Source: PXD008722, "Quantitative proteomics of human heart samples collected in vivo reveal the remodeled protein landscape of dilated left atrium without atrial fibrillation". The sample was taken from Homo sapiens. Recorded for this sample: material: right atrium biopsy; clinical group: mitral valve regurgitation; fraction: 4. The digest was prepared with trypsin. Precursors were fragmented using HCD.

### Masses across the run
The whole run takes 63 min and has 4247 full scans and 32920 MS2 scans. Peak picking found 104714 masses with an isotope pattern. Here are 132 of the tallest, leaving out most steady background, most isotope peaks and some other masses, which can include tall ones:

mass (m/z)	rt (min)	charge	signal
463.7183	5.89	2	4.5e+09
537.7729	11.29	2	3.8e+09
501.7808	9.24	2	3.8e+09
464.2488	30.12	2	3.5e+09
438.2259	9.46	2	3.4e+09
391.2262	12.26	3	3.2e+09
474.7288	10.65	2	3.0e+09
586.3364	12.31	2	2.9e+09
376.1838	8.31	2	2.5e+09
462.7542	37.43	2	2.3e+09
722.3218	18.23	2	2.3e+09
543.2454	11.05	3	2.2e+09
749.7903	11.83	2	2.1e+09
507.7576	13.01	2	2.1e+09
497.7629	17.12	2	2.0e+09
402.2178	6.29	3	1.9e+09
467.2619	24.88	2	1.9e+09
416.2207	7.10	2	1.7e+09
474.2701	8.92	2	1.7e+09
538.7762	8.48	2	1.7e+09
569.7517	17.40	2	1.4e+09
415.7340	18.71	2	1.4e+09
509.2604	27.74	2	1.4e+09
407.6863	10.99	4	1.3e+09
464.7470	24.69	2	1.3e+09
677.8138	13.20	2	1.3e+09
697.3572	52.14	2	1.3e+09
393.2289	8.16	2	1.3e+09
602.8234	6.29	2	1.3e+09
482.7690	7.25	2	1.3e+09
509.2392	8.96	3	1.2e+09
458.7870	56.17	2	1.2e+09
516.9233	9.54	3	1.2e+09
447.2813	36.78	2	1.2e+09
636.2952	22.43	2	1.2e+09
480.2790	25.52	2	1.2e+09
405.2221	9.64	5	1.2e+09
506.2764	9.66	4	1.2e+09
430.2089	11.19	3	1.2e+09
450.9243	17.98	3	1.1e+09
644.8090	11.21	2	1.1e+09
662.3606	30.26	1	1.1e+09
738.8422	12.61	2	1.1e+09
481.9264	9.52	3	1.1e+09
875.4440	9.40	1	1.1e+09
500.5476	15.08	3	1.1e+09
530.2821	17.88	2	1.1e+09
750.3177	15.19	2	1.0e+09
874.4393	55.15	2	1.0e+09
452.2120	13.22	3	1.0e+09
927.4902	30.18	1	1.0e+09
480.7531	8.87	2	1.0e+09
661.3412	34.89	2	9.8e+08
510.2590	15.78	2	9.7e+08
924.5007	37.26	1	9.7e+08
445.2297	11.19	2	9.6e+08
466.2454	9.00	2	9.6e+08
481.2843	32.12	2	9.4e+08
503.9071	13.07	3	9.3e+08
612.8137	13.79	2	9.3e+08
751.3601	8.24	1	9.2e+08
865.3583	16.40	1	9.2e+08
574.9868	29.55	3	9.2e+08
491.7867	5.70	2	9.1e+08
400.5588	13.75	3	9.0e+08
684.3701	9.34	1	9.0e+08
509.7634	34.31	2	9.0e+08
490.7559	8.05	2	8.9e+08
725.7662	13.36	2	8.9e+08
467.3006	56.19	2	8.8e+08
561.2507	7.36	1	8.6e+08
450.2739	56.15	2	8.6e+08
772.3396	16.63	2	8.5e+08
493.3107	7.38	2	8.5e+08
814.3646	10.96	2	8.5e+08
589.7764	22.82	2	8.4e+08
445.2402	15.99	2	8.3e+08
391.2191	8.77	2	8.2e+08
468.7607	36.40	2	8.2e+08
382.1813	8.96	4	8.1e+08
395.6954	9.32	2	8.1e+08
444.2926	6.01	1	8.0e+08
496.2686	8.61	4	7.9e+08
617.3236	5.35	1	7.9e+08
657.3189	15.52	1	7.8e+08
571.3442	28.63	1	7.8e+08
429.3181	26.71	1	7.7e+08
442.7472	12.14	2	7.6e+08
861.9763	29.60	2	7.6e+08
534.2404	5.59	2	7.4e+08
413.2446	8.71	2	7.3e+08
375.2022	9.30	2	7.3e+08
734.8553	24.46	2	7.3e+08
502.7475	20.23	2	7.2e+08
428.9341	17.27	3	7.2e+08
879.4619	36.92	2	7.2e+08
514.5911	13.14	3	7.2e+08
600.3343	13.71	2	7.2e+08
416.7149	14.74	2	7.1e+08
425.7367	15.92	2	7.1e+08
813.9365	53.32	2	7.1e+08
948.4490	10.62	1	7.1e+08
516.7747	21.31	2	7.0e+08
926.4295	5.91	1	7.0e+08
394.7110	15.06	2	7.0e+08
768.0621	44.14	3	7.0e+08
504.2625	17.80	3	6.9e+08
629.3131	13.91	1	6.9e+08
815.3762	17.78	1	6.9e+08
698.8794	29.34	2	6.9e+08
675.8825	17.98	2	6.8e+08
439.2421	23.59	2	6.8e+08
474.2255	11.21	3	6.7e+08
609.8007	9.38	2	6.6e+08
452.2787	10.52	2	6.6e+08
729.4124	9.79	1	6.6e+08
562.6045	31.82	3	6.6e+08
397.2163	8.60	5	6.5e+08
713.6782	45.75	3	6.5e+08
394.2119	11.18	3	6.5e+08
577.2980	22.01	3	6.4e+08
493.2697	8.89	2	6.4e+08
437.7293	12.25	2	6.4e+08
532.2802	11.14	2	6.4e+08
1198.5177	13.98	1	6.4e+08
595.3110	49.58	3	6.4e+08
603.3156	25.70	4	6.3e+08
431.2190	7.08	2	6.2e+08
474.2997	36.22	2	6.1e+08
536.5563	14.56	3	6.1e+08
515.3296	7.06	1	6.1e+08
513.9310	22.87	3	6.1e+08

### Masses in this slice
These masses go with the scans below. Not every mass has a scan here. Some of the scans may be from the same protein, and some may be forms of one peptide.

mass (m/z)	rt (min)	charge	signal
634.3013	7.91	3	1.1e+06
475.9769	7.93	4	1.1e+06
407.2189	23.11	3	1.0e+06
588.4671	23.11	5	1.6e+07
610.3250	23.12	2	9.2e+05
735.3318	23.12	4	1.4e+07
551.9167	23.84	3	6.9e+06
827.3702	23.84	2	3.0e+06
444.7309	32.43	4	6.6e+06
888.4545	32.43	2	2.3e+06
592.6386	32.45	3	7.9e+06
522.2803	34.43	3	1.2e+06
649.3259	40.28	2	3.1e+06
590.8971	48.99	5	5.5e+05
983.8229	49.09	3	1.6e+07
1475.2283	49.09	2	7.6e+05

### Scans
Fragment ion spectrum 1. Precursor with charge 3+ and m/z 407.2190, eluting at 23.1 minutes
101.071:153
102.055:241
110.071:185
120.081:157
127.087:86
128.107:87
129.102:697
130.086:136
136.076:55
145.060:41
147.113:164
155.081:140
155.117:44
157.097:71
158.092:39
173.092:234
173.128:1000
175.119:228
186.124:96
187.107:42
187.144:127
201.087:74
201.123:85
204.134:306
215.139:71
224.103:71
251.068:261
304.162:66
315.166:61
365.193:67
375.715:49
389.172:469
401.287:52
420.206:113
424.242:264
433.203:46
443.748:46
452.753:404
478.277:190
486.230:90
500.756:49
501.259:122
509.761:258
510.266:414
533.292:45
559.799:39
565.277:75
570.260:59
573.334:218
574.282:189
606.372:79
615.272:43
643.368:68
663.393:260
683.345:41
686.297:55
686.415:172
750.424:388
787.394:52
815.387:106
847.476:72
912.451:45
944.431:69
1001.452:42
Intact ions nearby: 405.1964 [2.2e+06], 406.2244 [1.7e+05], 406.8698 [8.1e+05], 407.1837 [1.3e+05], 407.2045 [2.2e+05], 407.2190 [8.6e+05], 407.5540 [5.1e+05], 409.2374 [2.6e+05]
Peptide: TVDGPSGKLW(+3.99)R - 90%
From: Glyceraldehyde-3-phosphate dehydrogenase (GAPDH, P04406)
Peaks accounted for:
101.071:153 (n/a)
102.055:241 (n/a)
110.071:185 (n/a)
120.081:157 (n/a)
127.087:86 (n/a)
128.107:87 (n/a)
129.102:697 (n/a)
130.086:136 (n/a)
136.076:55 (n/a)
145.060:41 (n/a)
147.113:164 (n/a)
155.081:140 (n/a)
155.117:44 (n/a)
157.097:71 (n/a)
158.092:39 (y1-NH3)
173.092:234 (n/a)
173.128:1000 (a2)
175.119:228 (y1)
186.124:96 (n/a)
187.107:42 (n/a)
187.144:127 (n/a)
201.087:74 (n/a)
201.123:85 (b2)
204.134:306 (n/a)
215.139:71 (n/a)
224.103:71 (n/a)
251.068:261 (n/a)
304.162:66 (n/a)
315.166:61 (n/a)
365.193:67 (y2)
375.715:49 (y6 2+)
389.172:469 (n/a)
401.287:52 (n/a)
420.206:113 (n/a)
424.242:264 (y7 2+)
433.203:46 (n/a)
443.748:46 (y8-H2O 2+)
452.753:404 (y8 2+)
478.277:190 (y3)
486.230:90 (n/a)
500.756:49 (n/a)
501.259:122 (y9-H2O 2+)
509.761:258 (n/a)
510.266:414 (y9 2+)
533.292:45 (n/a)
559.799:39 (y10 2+)
565.277:75 (n/a)
570.260:59 (n/a)
573.334:218 (n/a)
574.282:189 (n/a)
606.372:79 (y4)
615.272:43 (n/a)
643.368:68 (n/a)
663.393:260 (y5)
683.345:41 (n/a)
686.297:55 (n/a)
686.415:172 (n/a)
750.424:388 (y6)
787.394:52 (n/a)
815.387:106 (n/a)
847.476:72 (y7)
912.451:45 (n/a)
944.431:69 (n/a)
1001.452:42 (n/a)

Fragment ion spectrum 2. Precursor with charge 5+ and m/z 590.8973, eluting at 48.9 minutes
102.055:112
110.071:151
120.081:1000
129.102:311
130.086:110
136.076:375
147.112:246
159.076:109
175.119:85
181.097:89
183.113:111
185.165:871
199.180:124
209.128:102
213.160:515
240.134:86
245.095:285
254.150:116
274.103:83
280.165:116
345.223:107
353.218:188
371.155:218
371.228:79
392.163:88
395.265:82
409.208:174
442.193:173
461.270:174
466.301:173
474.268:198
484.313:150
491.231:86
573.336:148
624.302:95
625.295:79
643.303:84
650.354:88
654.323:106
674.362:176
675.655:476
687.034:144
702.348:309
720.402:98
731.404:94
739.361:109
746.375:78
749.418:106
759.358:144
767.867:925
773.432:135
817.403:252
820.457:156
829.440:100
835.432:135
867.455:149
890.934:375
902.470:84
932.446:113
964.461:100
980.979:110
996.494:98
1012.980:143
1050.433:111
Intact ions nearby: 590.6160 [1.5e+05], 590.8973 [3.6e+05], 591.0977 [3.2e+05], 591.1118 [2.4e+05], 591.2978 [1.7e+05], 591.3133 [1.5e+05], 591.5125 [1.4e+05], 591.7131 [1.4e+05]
Peptide: VIISAPSADAPM(+15.99)FVMGVNHEKYDNSLK via the M+1 peak - 95%
From: Glyceraldehyde-3-phosphate dehydrogenase (GAPDH, P04406)
Peaks accounted for:
102.055:112 (immonium E)
110.071:151 (immonium H)
120.081:1000 (immonium F)
129.102:311 (y1-H2O)
130.086:110 (y1-NH3)
136.076:375 (immonium Y)
147.112:246 (y1)
159.076:109 (int. SA)
175.119:85 (n/a)
181.097:89 (n/a)
183.113:111 (n/a)
185.165:871 (a2)
199.180:124 (n/a)
209.128:102 (n/a)
213.160:515 (b2)
240.134:86 (n/a)
245.095:285 (int. PM(+15.99))
254.150:116 (n/a)
274.103:83 (int. SAD)
280.165:116 (n/a)
345.223:107 (n/a)
353.218:188 (n/a)
371.155:218 (int. PSAD)
371.228:79 (n/a)
392.163:88 (int. PM(+15.99)F)
395.265:82 (b4-H2O)
409.208:174 (n/a)
442.193:173 (int. PSADA)
461.270:174 (y4)
466.301:173 (b5-H2O)
474.268:198 (n/a)
484.313:150 (b5)
491.231:86 (int. PM(+15.99)FV)
573.336:148 (n/a)
624.302:95 (y10 2+)
625.295:79 (n/a)
643.303:84 (y16 3+)
650.354:88 (n/a)
654.323:106 (n/a)
674.362:176 (n/a)
675.655:476 (y17 3+)
687.034:144 (n/a)
702.348:309 (y12 2+)
720.402:98 (n/a)
731.404:94 (n/a)
739.361:109 (y6)
746.375:78 (n/a)
749.418:106 (n/a)
759.358:144 (y13-NH3 2+)
767.867:925 (y13 2+)
773.432:135 (n/a)
817.403:252 (y14 2+)
820.457:156 (n/a)
829.440:100 (n/a)
835.432:135 (n/a)
867.455:149 (y7)
890.934:375 (y15 2+)
902.470:84 (n/a)
932.446:113 (n/a)
964.461:100 (y16 2+)
980.979:110 (y17-CH4SO 2+)
996.494:98 (y8)
1012.980:143 (y17 2+)
1050.433:111 (n/a)

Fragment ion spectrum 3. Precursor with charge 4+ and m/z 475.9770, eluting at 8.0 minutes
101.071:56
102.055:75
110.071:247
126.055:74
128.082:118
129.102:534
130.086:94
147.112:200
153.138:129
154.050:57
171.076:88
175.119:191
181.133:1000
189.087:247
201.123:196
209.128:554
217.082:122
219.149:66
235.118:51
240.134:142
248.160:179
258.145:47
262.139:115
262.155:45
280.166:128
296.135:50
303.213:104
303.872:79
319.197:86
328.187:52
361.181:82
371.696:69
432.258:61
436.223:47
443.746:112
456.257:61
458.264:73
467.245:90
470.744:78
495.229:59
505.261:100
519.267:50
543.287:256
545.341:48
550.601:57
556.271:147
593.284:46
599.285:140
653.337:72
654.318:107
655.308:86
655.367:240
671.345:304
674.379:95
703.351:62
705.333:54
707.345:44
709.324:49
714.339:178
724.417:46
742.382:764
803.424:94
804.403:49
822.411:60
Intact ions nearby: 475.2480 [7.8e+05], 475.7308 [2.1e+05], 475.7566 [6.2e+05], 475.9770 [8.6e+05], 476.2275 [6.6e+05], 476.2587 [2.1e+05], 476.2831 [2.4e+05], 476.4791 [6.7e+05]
Peptide: SEEKTQEEHEEIEKR - 99%
From: Leiomodin-3 (LMOD3, Q0VAK6)
Peaks accounted for:
101.071:56 (immonium Q)
102.055:75 (immonium E)
110.071:247 (immonium H)
126.055:74 (n/a)
128.082:118 (n/a)
129.102:534 (n/a)
130.086:94 (n/a)
147.112:200 (n/a)
153.138:129 (n/a)
154.050:57 (n/a)
171.076:88 (n/a)
175.119:191 (y1)
181.133:1000 (n/a)
189.087:247 (a2)
201.123:196 (n/a)
209.128:554 (n/a)
217.082:122 (b2)
219.149:66 (n/a)
235.118:51 (n/a)
240.134:142 (n/a)
248.160:179 (n/a)
258.145:47 (n/a)
262.139:115 (n/a)
262.155:45 (n/a)
280.166:128 (n/a)
296.135:50 (n/a)
303.213:104 (y2)
303.872:79 (n/a)
319.197:86 (n/a)
328.187:52 (n/a)
361.181:82 (n/a)
371.696:69 (n/a)
432.258:61 (y3)
436.223:47 (n/a)
443.746:112 (n/a)
456.257:61 (n/a)
458.264:73 (n/a)
467.245:90 (n/a)
470.744:78 (y7 2+)
495.229:59 (n/a)
505.261:100 (n/a)
519.267:50 (y12 3+)
543.287:256 (n/a)
545.341:48 (y4)
550.601:57 (n/a)
556.271:147 (n/a)
593.284:46 (n/a)
599.285:140 (n/a)
653.337:72 (n/a)
654.318:107 (n/a)
655.308:86 (y10-NH3 2+)
655.367:240 (n/a)
671.345:304 (n/a)
674.379:95 (y5)
703.351:62 (n/a)
705.333:54 (y11-H2O 2+)
707.345:44 (n/a)
709.324:49 (n/a)
714.339:178 (y11 2+)
724.417:46 (n/a)
742.382:764 (n/a)
803.424:94 (y6)
804.403:49 (n/a)
822.411:60 (n/a)

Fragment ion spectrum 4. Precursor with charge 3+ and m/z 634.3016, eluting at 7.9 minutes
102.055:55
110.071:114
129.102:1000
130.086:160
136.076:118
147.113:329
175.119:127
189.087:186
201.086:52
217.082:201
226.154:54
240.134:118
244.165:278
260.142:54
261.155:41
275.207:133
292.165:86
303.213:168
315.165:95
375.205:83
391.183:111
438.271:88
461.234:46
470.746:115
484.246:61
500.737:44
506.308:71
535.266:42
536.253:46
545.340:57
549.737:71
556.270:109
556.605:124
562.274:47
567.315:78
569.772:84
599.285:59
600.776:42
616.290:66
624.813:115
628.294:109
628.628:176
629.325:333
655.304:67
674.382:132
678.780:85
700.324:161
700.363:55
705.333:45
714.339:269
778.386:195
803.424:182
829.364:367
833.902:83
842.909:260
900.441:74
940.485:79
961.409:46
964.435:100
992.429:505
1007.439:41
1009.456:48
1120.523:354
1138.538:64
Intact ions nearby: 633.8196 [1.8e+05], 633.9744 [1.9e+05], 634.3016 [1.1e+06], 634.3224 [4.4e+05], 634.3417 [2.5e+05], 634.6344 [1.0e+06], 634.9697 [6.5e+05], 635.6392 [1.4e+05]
The same neutral mass as scan 3, in a different charge state and at about the same time. Shared peaks include that scan's b2, y1, y2, y4, y5, y6, y7 2+ and y11 2+.
Peptide: SEEKTQEEHEEIEKR - 99%
From: Leiomodin-3 (LMOD3, Q0VAK6)
Peaks accounted for:
102.055:55 (immonium E)
110.071:114 (immonium H)
129.102:1000 (n/a)
130.086:160 (n/a)
136.076:118 (n/a)
147.113:329 (n/a)
175.119:127 (y1)
189.087:186 (a2)
201.086:52 (n/a)
217.082:201 (b2)
226.154:54 (n/a)
240.134:118 (n/a)
244.165:278 (n/a)
260.142:54 (n/a)
261.155:41 (n/a)
275.207:133 (n/a)
292.165:86 (n/a)
303.213:168 (y2)
315.165:95 (n/a)
375.205:83 (n/a)
391.183:111 (n/a)
438.271:88 (n/a)
461.234:46 (n/a)
470.746:115 (y7 2+)
484.246:61 (n/a)
500.737:44 (n/a)
506.308:71 (n/a)
535.266:42 (y8 2+)
536.253:46 (n/a)
545.340:57 (y4)
549.737:71 (b9 2+)
556.270:109 (n/a)
556.605:124 (n/a)
562.274:47 (y13 3+)
567.315:78 (n/a)
569.772:84 (n/a)
599.285:59 (n/a)
600.776:42 (n/a)
616.290:66 (n/a)
624.813:115 (n/a)
628.294:109 (precursor-H2O 3+)
628.628:176 (precursor-NH3 3+)
629.325:333 (n/a)
655.304:67 (y10-NH3 2+)
674.382:132 (y5)
678.780:85 (b11 2+)
700.324:161 (n/a)
700.363:55 (n/a)
705.333:45 (y11-H2O 2+)
714.339:269 (y11 2+)
778.386:195 (y12 2+)
803.424:182 (y6)
829.364:367 (n/a)
833.902:83 (y13-H2O 2+)
842.909:260 (y13 2+)
900.441:74 (n/a)
940.485:79 (y7)
961.409:46 (b8)
964.435:100 (n/a)
992.429:505 (n/a)
1007.439:41 (n/a)
1009.456:48 (n/a)
1120.523:354 (n/a)
1138.538:64 (n/a)

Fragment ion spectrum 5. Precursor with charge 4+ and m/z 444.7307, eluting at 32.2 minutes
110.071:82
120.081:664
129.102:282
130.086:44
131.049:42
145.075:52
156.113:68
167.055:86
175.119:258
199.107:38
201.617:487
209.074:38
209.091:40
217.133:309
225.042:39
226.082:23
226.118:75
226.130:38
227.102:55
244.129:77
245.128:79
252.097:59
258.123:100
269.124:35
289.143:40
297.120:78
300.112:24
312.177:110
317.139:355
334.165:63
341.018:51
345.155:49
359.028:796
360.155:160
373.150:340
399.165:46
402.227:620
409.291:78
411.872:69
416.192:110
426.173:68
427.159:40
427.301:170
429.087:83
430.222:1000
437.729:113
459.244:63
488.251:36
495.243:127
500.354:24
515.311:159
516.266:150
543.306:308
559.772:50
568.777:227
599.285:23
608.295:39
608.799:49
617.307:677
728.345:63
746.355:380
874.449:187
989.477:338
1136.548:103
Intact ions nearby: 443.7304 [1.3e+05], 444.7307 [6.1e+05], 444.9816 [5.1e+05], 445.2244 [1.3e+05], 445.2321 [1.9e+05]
Peptide: RC(+57.02)ILPFDKETGFHR - 99%
From: SRA stem-loop-interacting RNA-binding protein, mitochondrial (SLIRP, Q9GZT3)
Peaks accounted for:
110.071:82 (immonium H)
120.081:664 (immonium F)
129.102:282 (n/a)
130.086:44 (n/a)
131.049:42 (n/a)
145.075:52 (n/a)
156.113:68 (n/a)
167.055:86 (n/a)
175.119:258 (y1)
199.107:38 (n/a)
201.617:487 (n/a)
209.074:38 (n/a)
209.091:40 (n/a)
217.133:309 (int. PF-CO)
225.042:39 (n/a)
226.082:23 (n/a)
226.118:75 (n/a)
226.130:38 (n/a)
227.102:55 (n/a)
244.129:77 (int. DK)
245.128:79 (int. PF)
252.097:59 (n/a)
258.123:100 (n/a)
269.124:35 (n/a)
289.143:40 (a2)
297.120:78 (n/a)
300.112:24 (b2-NH3)
312.177:110 (y2)
317.139:355 (b2)
334.165:63 (n/a)
341.018:51 (n/a)
345.155:49 (n/a)
359.028:796 (n/a)
360.155:160 (int. PFD)
373.150:340 (n/a)
399.165:46 (n/a)
402.227:620 (a3)
409.291:78 (n/a)
411.872:69 (y10 3+)
416.192:110 (n/a)
426.173:68 (n/a)
427.159:40 (n/a)
427.301:170 (n/a)
429.087:83 (n/a)
430.222:1000 (b3)
437.729:113 (y7 2+)
459.244:63 (y3)
488.251:36 (int. PFDK)
495.243:127 (y8 2+)
500.354:24 (n/a)
515.311:159 (a4)
516.266:150 (y4)
543.306:308 (b4)
559.772:50 (y9-H2O 2+)
568.777:227 (y9 2+)
599.285:23 (n/a)
608.295:39 (y10-H2O 2+)
608.799:49 (y10-H2O 2+ 13C)
617.307:677 (n/a)
728.345:63 (y6-H2O)
746.355:380 (y6)
874.449:187 (y7)
989.477:338 (y8)
1136.548:103 (y9)

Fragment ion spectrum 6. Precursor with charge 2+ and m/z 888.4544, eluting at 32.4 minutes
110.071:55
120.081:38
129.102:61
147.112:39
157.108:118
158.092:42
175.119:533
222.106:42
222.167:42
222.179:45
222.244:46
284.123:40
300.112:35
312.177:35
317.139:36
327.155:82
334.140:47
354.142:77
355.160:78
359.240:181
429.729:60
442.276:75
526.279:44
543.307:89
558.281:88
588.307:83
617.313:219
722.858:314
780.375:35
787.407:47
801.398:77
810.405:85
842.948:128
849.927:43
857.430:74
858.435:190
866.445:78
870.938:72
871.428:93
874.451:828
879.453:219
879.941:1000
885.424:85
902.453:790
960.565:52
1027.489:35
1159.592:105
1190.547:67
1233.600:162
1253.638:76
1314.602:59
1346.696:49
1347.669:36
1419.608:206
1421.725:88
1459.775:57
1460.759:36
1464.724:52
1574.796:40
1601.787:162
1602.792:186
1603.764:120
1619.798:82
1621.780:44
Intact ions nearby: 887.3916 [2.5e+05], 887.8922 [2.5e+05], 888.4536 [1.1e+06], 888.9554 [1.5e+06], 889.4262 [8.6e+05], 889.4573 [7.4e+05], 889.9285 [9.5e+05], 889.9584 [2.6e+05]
The same neutral mass as scan 5, at another charge and at about the same time. Shared peaks include scan 5's b2, b4, y1, y2 and y7.
Peptide: RC(+57.02)ILPFDKETGFHR - 99%
From: SRA stem-loop-interacting RNA-binding protein, mitochondrial (SLIRP, Q9GZT3)
Peaks accounted for:
110.071:55 (immonium H)
120.081:38 (immonium F)
129.102:61 (n/a)
147.112:39 (n/a)
157.108:118 (y1-H2O)
158.092:42 (y1-NH3)
175.119:533 (y1)
222.106:42 (n/a)
222.167:42 (n/a)
222.179:45 (n/a)
222.244:46 (n/a)
284.123:40 (n/a)
300.112:35 (b2-NH3)
312.177:35 (y2)
317.139:36 (b2)
327.155:82 (n/a)
334.140:47 (n/a)
354.142:77 (n/a)
355.160:78 (n/a)
359.240:181 (n/a)
429.729:60 (n/a)
442.276:75 (n/a)
526.279:44 (b4-NH3)
543.307:89 (b4)
558.281:88 (n/a)
588.307:83 (n/a)
617.313:219 (y5)
722.858:314 (n/a)
780.375:35 (n/a)
787.407:47 (n/a)
801.398:77 (b13 2+)
810.405:85 (y13 2+)
842.948:128 (n/a)
849.927:43 (n/a)
857.430:74 (y7-NH3)
858.435:190 (n/a)
866.445:78 (n/a)
870.938:72 (n/a)
871.428:93 (n/a)
874.451:828 (y7)
879.453:219 (precursor-H2O 2+)
879.941:1000 (precursor-NH3 2+)
885.424:85 (b7-NH3)
902.453:790 (b7)
960.565:52 (n/a)
1027.489:35 (n/a)
1159.592:105 (b9)
1190.547:67 (n/a)
1233.600:162 (y10)
1253.638:76 (n/a)
1314.602:59 (n/a)
1346.696:49 (n/a)
1347.669:36 (n/a)
1419.608:206 (n/a)
1421.725:88 (n/a)
1459.775:57 (y12)
1460.759:36 (n/a)
1464.724:52 (b12)
1574.796:40 (n/a)
1601.787:162 (b13)
1602.792:186 (b13 13C)
1603.764:120 (n/a)
1619.798:82 (y13)
1621.780:44 (n/a)

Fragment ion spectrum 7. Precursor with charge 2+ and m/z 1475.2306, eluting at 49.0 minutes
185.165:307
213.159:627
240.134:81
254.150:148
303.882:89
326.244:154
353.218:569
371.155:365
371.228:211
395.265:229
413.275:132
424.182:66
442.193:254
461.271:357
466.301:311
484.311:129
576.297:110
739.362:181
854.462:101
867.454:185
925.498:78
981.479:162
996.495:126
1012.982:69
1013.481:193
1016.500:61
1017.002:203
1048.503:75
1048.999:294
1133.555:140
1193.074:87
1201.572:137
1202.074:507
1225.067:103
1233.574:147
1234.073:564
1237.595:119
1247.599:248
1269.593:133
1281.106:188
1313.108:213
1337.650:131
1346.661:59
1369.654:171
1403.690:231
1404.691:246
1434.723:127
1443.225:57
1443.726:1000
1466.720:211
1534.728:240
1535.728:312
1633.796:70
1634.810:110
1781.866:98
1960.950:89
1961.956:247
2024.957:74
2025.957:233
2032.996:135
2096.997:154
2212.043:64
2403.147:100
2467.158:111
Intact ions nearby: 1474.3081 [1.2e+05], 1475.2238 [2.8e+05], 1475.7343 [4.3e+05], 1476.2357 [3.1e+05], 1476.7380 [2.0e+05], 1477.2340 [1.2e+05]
Peptide: VIISAPSADAPM(+15.99)FVMGVNHEKYDNSLK - 99%
From: Glyceraldehyde-3-phosphate dehydrogenase (GAPDH, P04406)
Peaks accounted for:
185.165:307 (a2)
213.159:627 (b2)
240.134:81 (n/a)
254.150:148 (n/a)
303.882:89 (n/a)
326.244:154 (b3)
353.218:569 (n/a)
371.155:365 (int. PSAD)
371.228:211 (n/a)
395.265:229 (b4-H2O)
413.275:132 (b4)
424.182:66 (n/a)
442.193:254 (int. PSADA)
461.271:357 (y4)
466.301:311 (b5-H2O)
484.311:129 (b5)
576.297:110 (y5)
739.362:181 (y6)
854.462:101 (b9)
867.454:185 (y7)
925.498:78 (b10)
981.479:162 (n/a)
996.495:126 (y8)
1012.982:69 (y17 2+)
1013.481:193 (n/a)
1016.500:61 (y18-CH4SO 2+)
1017.002:203 (n/a)
1048.503:75 (y18 2+)
1048.999:294 (n/a)
1133.555:140 (y9)
1193.074:87 (n/a)
1201.572:137 (y22-CH4SO 2+)
1202.074:507 (n/a)
1225.067:103 (y22-NH3 2+)
1233.574:147 (y22 2+)
1234.073:564 (n/a)
1237.595:119 (n/a)
1247.599:248 (y10)
1269.593:133 (n/a)
1281.106:188 (n/a)
1313.108:213 (n/a)
1337.650:131 (n/a)
1346.661:59 (y11)
1369.654:171 (n/a)
1403.690:231 (y12)
1404.691:246 (y12 13C)
1434.723:127 (n/a)
1443.225:57 (precursor-CH4SO 2+)
1443.726:1000 (n/a)
1466.720:211 (precursor-NH3 2+)
1534.728:240 (y13)
1535.728:312 (y13 13C)
1633.796:70 (y14)
1634.810:110 (y14 13C)
1781.866:98 (n/a)
1960.950:89 (y17-CH4SO)
1961.956:247 (n/a)
2024.957:74 (y17)
2025.957:233 (n/a)
2032.996:135 (n/a)
2096.997:154 (n/a)
2212.043:64 (n/a)
2403.147:100 (n/a)
2467.158:111 (n/a)

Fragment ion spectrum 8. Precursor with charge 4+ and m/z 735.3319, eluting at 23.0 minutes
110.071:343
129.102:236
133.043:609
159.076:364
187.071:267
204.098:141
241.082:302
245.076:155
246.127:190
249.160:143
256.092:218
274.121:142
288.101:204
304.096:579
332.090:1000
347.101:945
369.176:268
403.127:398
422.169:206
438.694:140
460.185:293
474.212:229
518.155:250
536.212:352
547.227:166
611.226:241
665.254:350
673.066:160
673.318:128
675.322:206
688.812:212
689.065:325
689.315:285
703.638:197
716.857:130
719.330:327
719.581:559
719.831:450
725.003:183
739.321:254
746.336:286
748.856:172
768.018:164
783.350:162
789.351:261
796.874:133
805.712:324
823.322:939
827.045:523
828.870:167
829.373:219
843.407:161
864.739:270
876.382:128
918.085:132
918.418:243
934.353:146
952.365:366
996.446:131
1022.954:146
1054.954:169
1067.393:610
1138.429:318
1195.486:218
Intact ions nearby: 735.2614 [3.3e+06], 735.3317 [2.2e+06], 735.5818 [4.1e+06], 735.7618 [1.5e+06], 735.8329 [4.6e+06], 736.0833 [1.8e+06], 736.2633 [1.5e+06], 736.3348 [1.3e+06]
Peptide: DAC(+57.02)IIEKGEEHC(+57.02)GHLIEAHKEC(+57.02)M(+15.99)R - 99%
From: Cytochrome c oxidase copper chaperone (COX17, Q14061)
Peaks accounted for:
110.071:343 (immonium H)
129.102:236 (n/a)
133.043:609 (immonium C(cam))
159.076:364 (a2)
187.071:267 (b2)
204.098:141 (n/a)
241.082:302 (n/a)
245.076:155 (n/a)
246.127:190 (n/a)
249.160:143 (n/a)
256.092:218 (n/a)
274.121:142 (n/a)
288.101:204 (n/a)
304.096:579 (n/a)
332.090:1000 (n/a)
347.101:945 (b3)
369.176:268 (n/a)
403.127:398 (n/a)
422.169:206 (n/a)
438.694:140 (y6 2+)
460.185:293 (b4)
474.212:229 (y7 2+)
518.155:250 (n/a)
536.212:352 (n/a)
547.227:166 (y4-CH4SO)
611.226:241 (y4)
665.254:350 (n/a)
673.066:160 (n/a)
673.318:128 (n/a)
675.322:206 (y5-CH4SO)
688.812:212 (y22 4+)
689.065:325 (y22 4+ 13C)
689.315:285 (y22 4+ 13C2)
703.638:197 (y17 3+)
716.857:130 (y12-CH4SO 2+)
719.330:327 (precursor-CH4SO 4+)
719.581:559 (precursor-CH4SO 4+ 13C)
719.831:450 (precursor-CH4SO 4+ 13C2)
725.003:183 (n/a)
739.321:254 (y5)
746.336:286 (y18 3+)
748.856:172 (y12 2+)
768.018:164 (n/a)
783.350:162 (n/a)
789.351:261 (y19 3+)
796.874:133 (y13-CH4SO 2+)
805.712:324 (n/a)
823.322:939 (n/a)
827.045:523 (y20 3+)
828.870:167 (y13 2+)
829.373:219 (y13 2+ 13C)
843.407:161 (n/a)
864.739:270 (y21 3+)
876.382:128 (y6)
918.085:132 (y22 3+)
918.418:243 (y22 3+ 13C)
934.353:146 (n/a)
952.365:366 (n/a)
996.446:131 (b17 2+)
1022.954:146 (b18-H2O 2+)
1054.954:169 (y17 2+)
1067.393:610 (n/a)
1138.429:318 (n/a)
1195.486:218 (n/a)

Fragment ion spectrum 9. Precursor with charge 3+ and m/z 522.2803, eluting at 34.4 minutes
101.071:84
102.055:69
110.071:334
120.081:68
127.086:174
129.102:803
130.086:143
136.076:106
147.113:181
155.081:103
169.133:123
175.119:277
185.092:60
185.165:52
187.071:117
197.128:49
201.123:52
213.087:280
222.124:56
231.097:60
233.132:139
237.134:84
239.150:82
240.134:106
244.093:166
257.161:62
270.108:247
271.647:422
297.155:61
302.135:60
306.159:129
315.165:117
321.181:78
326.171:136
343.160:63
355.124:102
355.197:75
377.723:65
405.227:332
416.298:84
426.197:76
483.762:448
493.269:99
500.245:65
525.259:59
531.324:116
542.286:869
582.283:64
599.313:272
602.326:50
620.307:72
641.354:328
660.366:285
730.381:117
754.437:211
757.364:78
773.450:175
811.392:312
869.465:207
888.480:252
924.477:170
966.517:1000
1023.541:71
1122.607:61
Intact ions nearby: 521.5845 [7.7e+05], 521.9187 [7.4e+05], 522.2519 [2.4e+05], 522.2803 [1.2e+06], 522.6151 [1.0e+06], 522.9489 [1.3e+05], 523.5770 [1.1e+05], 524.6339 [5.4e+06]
Peptide: KQGEGVPDLVHVMR - 99%
From: Protein phosphatase 1A (PPM1A, P35813)
Peaks accounted for:
101.071:84 (immonium Q)
102.055:69 (immonium E)
110.071:334 (immonium H)
120.081:68 (b2-H2O 2+)
127.086:174 (n/a)
129.102:803 (n/a)
130.086:143 (n/a)
136.076:106 (n/a)
147.113:181 (n/a)
155.081:103 (n/a)
169.133:123 (int. VP-CO)
175.119:277 (y1)
185.092:60 (int. PD-CO)
185.165:52 (n/a)
187.071:117 (int. GE)
197.128:49 (int. VP)
201.123:52 (n/a)
213.087:280 (int. PD)
222.124:56 (n/a)
231.097:60 (n/a)
233.132:139 (n/a)
237.134:84 (int. VH)
239.150:82 (b2-H2O)
240.134:106 (b2-NH3)
244.093:166 (int. GEG)
257.161:62 (b2)
270.108:247 (n/a)
271.647:422 (y4 2+)
297.155:61 (b3-NH3)
302.135:60 (n/a)
306.159:129 (y2)
315.165:117 (n/a)
321.181:78 (y5 2+)
326.171:136 (int. PDL)
343.160:63 (int. GEGV)
355.124:102 (n/a)
355.197:75 (n/a)
377.723:65 (y6 2+)
405.227:332 (y3)
416.298:84 (n/a)
426.197:76 (b4-NH3)
483.762:448 (y8 2+)
493.269:99 (n/a)
500.245:65 (b5)
525.259:59 (y4-NH3)
531.324:116 (n/a)
542.286:869 (y4)
582.283:64 (b6-NH3)
599.313:272 (b6)
602.326:50 (n/a)
620.307:72 (n/a)
641.354:328 (y5)
660.366:285 (n/a)
730.381:117 (n/a)
754.437:211 (y6)
757.364:78 (n/a)
773.450:175 (n/a)
811.392:312 (b8)
869.465:207 (y7)
888.480:252 (n/a)
924.477:170 (b9)
966.517:1000 (y8)
1023.541:71 (b10)
1122.607:61 (y10)

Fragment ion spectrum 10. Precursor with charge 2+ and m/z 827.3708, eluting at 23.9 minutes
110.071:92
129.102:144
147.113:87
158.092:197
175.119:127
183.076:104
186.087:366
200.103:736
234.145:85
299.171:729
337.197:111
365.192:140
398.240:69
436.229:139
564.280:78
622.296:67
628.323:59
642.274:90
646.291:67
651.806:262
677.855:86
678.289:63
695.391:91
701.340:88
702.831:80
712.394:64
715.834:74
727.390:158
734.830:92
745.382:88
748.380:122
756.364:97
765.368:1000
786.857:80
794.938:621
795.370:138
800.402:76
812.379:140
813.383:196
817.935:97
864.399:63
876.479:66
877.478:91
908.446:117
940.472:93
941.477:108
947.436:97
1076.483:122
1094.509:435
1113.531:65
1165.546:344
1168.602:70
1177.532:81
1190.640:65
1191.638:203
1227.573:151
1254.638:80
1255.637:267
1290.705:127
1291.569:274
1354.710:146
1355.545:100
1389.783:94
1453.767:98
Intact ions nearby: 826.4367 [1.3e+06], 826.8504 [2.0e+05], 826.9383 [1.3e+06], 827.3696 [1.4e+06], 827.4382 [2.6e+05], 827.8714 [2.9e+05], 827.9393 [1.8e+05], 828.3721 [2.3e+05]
Peptide: NAINTEM(+15.99)YHEIM(+15.99)R - 99%
From: Enoyl-CoA delta isomerase 2 (ECI2, O75521)
Peaks accounted for:
110.071:92 (immonium H)
129.102:144 (n/a)
147.113:87 (n/a)
158.092:197 (a2)
175.119:127 (y1)
183.076:104 (n/a)
186.087:366 (b2)
200.103:736 (n/a)
234.145:85 (n/a)
299.171:729 (b3)
337.197:111 (n/a)
365.192:140 (n/a)
398.240:69 (n/a)
436.229:139 (n/a)
564.280:78 (y4)
622.296:67 (n/a)
628.323:59 (n/a)
642.274:90 (n/a)
646.291:67 (y10-CH4SO 2+)
651.806:262 (n/a)
677.855:86 (n/a)
678.289:63 (y10 2+)
695.391:91 (n/a)
701.340:88 (y5)
702.831:80 (y11-CH4SO 2+)
712.394:64 (n/a)
715.834:74 (n/a)
727.390:158 (n/a)
734.830:92 (y11 2+)
745.382:88 (n/a)
748.380:122 (n/a)
756.364:97 (n/a)
765.368:1000 (n/a)
786.857:80 (n/a)
794.938:621 (n/a)
795.370:138 (precursor-CH4SO 2+)
800.402:76 (y6-CH4SO)
812.379:140 (n/a)
813.383:196 (n/a)
817.935:97 (n/a)
864.399:63 (y6)
876.479:66 (n/a)
877.478:91 (n/a)
908.446:117 (n/a)
940.472:93 (n/a)
941.477:108 (n/a)
947.436:97 (y7-CH4SO)
1076.483:122 (y8-CH4SO)
1094.509:435 (n/a)
1113.531:65 (n/a)
1165.546:344 (n/a)
1168.602:70 (n/a)
1177.532:81 (y9-CH4SO)
1190.640:65 (n/a)
1191.638:203 (n/a)
1227.573:151 (n/a)
1254.638:80 (n/a)
1255.637:267 (n/a)
1290.705:127 (n/a)
1291.569:274 (y10-CH4SO)
1354.710:146 (n/a)
1355.545:100 (n/a)
1389.783:94 (n/a)
1453.767:98 (n/a)
Probable co-eluting peptide: AQVVSNLKGISM(+15.99)SSSK/2 at m/z 826.44, with y1 147.11, b2 200.10, y2 234.15, b4 398.24, y6 642.27, b7 712.39, y8 812.38, y9 940.47, y12 1254.64

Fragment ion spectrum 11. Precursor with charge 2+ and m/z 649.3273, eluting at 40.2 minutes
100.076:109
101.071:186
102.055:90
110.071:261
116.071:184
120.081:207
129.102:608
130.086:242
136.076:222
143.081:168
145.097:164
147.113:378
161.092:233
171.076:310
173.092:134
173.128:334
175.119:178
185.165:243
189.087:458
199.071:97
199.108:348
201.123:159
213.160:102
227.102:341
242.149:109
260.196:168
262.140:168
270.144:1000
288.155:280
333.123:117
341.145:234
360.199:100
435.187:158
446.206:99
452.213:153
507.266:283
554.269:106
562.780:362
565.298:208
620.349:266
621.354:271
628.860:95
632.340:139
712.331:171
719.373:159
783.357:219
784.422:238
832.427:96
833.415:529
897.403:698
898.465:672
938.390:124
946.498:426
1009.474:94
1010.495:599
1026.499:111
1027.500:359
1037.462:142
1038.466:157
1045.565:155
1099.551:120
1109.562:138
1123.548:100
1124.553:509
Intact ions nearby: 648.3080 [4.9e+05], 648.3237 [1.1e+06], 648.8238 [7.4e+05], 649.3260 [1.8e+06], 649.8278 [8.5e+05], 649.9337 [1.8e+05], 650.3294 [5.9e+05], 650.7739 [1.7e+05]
Peptide: STVINAM(+15.99)LW(+3.99)DK - 90%
From: Mitofusin-2 (MFN2, O95140)
Peaks accounted for:
100.076:109 (n/a)
101.071:186 (n/a)
102.055:90 (n/a)
110.071:261 (n/a)
116.071:184 (n/a)
120.081:207 (n/a)
129.102:608 (y1-H2O)
130.086:242 (y1-NH3)
136.076:222 (n/a)
143.081:168 (n/a)
145.097:164 (n/a)
147.113:378 (y1)
161.092:233 (a2)
171.076:310 (b2-H2O)
173.092:134 (n/a)
173.128:334 (n/a)
175.119:178 (n/a)
185.165:243 (n/a)
189.087:458 (b2)
199.071:97 (n/a)
199.108:348 (n/a)
201.123:159 (n/a)
213.160:102 (n/a)
227.102:341 (n/a)
242.149:109 (n/a)
260.196:168 (n/a)
262.140:168 (y2)
270.144:1000 (b3-H2O)
288.155:280 (b3)
333.123:117 (int. NAM(+15.99))
341.145:234 (n/a)
360.199:100 (n/a)
435.187:158 (y3-NH3)
446.206:99 (int. INAM(+15.99))
452.213:153 (y3)
507.266:283 (n/a)
554.269:106 (n/a)
562.780:362 (n/a)
565.298:208 (y4)
620.349:266 (n/a)
621.354:271 (n/a)
628.860:95 (n/a)
632.340:139 (n/a)
712.331:171 (y5)
719.373:159 (y6-CH4SO)
783.357:219 (n/a)
784.422:238 (n/a)
832.427:96 (n/a)
833.415:529 (y7-CH4SO)
897.403:698 (y7)
898.465:672 (n/a)
938.390:124 (n/a)
946.498:426 (y8-CH4SO)
1009.474:94 (n/a)
1010.495:599 (y8)
1026.499:111 (n/a)
1027.500:359 (n/a)
1037.462:142 (n/a)
1038.466:157 (n/a)
1045.565:155 (y9-CH4SO)
1099.551:120 (n/a)
1109.562:138 (y9)
1123.548:100 (n/a)
1124.553:509 (n/a)

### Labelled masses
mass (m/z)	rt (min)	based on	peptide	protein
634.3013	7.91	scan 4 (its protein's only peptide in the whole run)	SEEKTQEEHEEIEKR	LMOD3 (rests on one peptide)
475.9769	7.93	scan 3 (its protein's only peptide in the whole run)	SEEKTQEEHEEIEKR	LMOD3 (rests on one peptide)
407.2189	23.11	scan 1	TVDGPSGKLW(+3.99)R	GAPDH
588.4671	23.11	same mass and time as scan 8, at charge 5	DAC(+57.02)IIEKGEEHC(+57.02)GHLIEAHKEC(+57.02)M(+15.99)R	COX17
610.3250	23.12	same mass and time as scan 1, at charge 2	TVDGPSGKLW(+3.99)R	GAPDH
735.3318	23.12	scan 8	DAC(+57.02)IIEKGEEHC(+57.02)GHLIEAHKEC(+57.02)M(+15.99)R	COX17
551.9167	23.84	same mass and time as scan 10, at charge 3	NAINTEM(+15.99)YHEIM(+15.99)R	ECI2
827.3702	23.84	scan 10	NAINTEM(+15.99)YHEIM(+15.99)R	ECI2
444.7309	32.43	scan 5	RC(+57.02)ILPFDKETGFHR	SLIRP
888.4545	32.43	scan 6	RC(+57.02)ILPFDKETGFHR	SLIRP
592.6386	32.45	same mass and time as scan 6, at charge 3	RC(+57.02)ILPFDKETGFHR	SLIRP
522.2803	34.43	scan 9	KQGEGVPDLVHVMR	PPM1A
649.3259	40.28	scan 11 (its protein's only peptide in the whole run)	STVINAM(+15.99)LW(+3.99)DK	MFN2 (rests on one peptide)
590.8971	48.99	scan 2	VIISAPSADAPM(+15.99)FVMGVNHEKYDNSLK via the M+1 peak	GAPDH
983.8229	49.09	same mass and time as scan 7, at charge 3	VIISAPSADAPM(+15.99)FVMGVNHEKYDNSLK	GAPDH
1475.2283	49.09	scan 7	VIISAPSADAPM(+15.99)FVMGVNHEKYDNSLK	GAPDH

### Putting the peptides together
- Scans 1, 2 and 7: 2 peptides of Glyceraldehyde-3-phosphate dehydrogenase (GAPDH, P04406). These scans cover residues 119-145 and 187-197 of its 335 residues.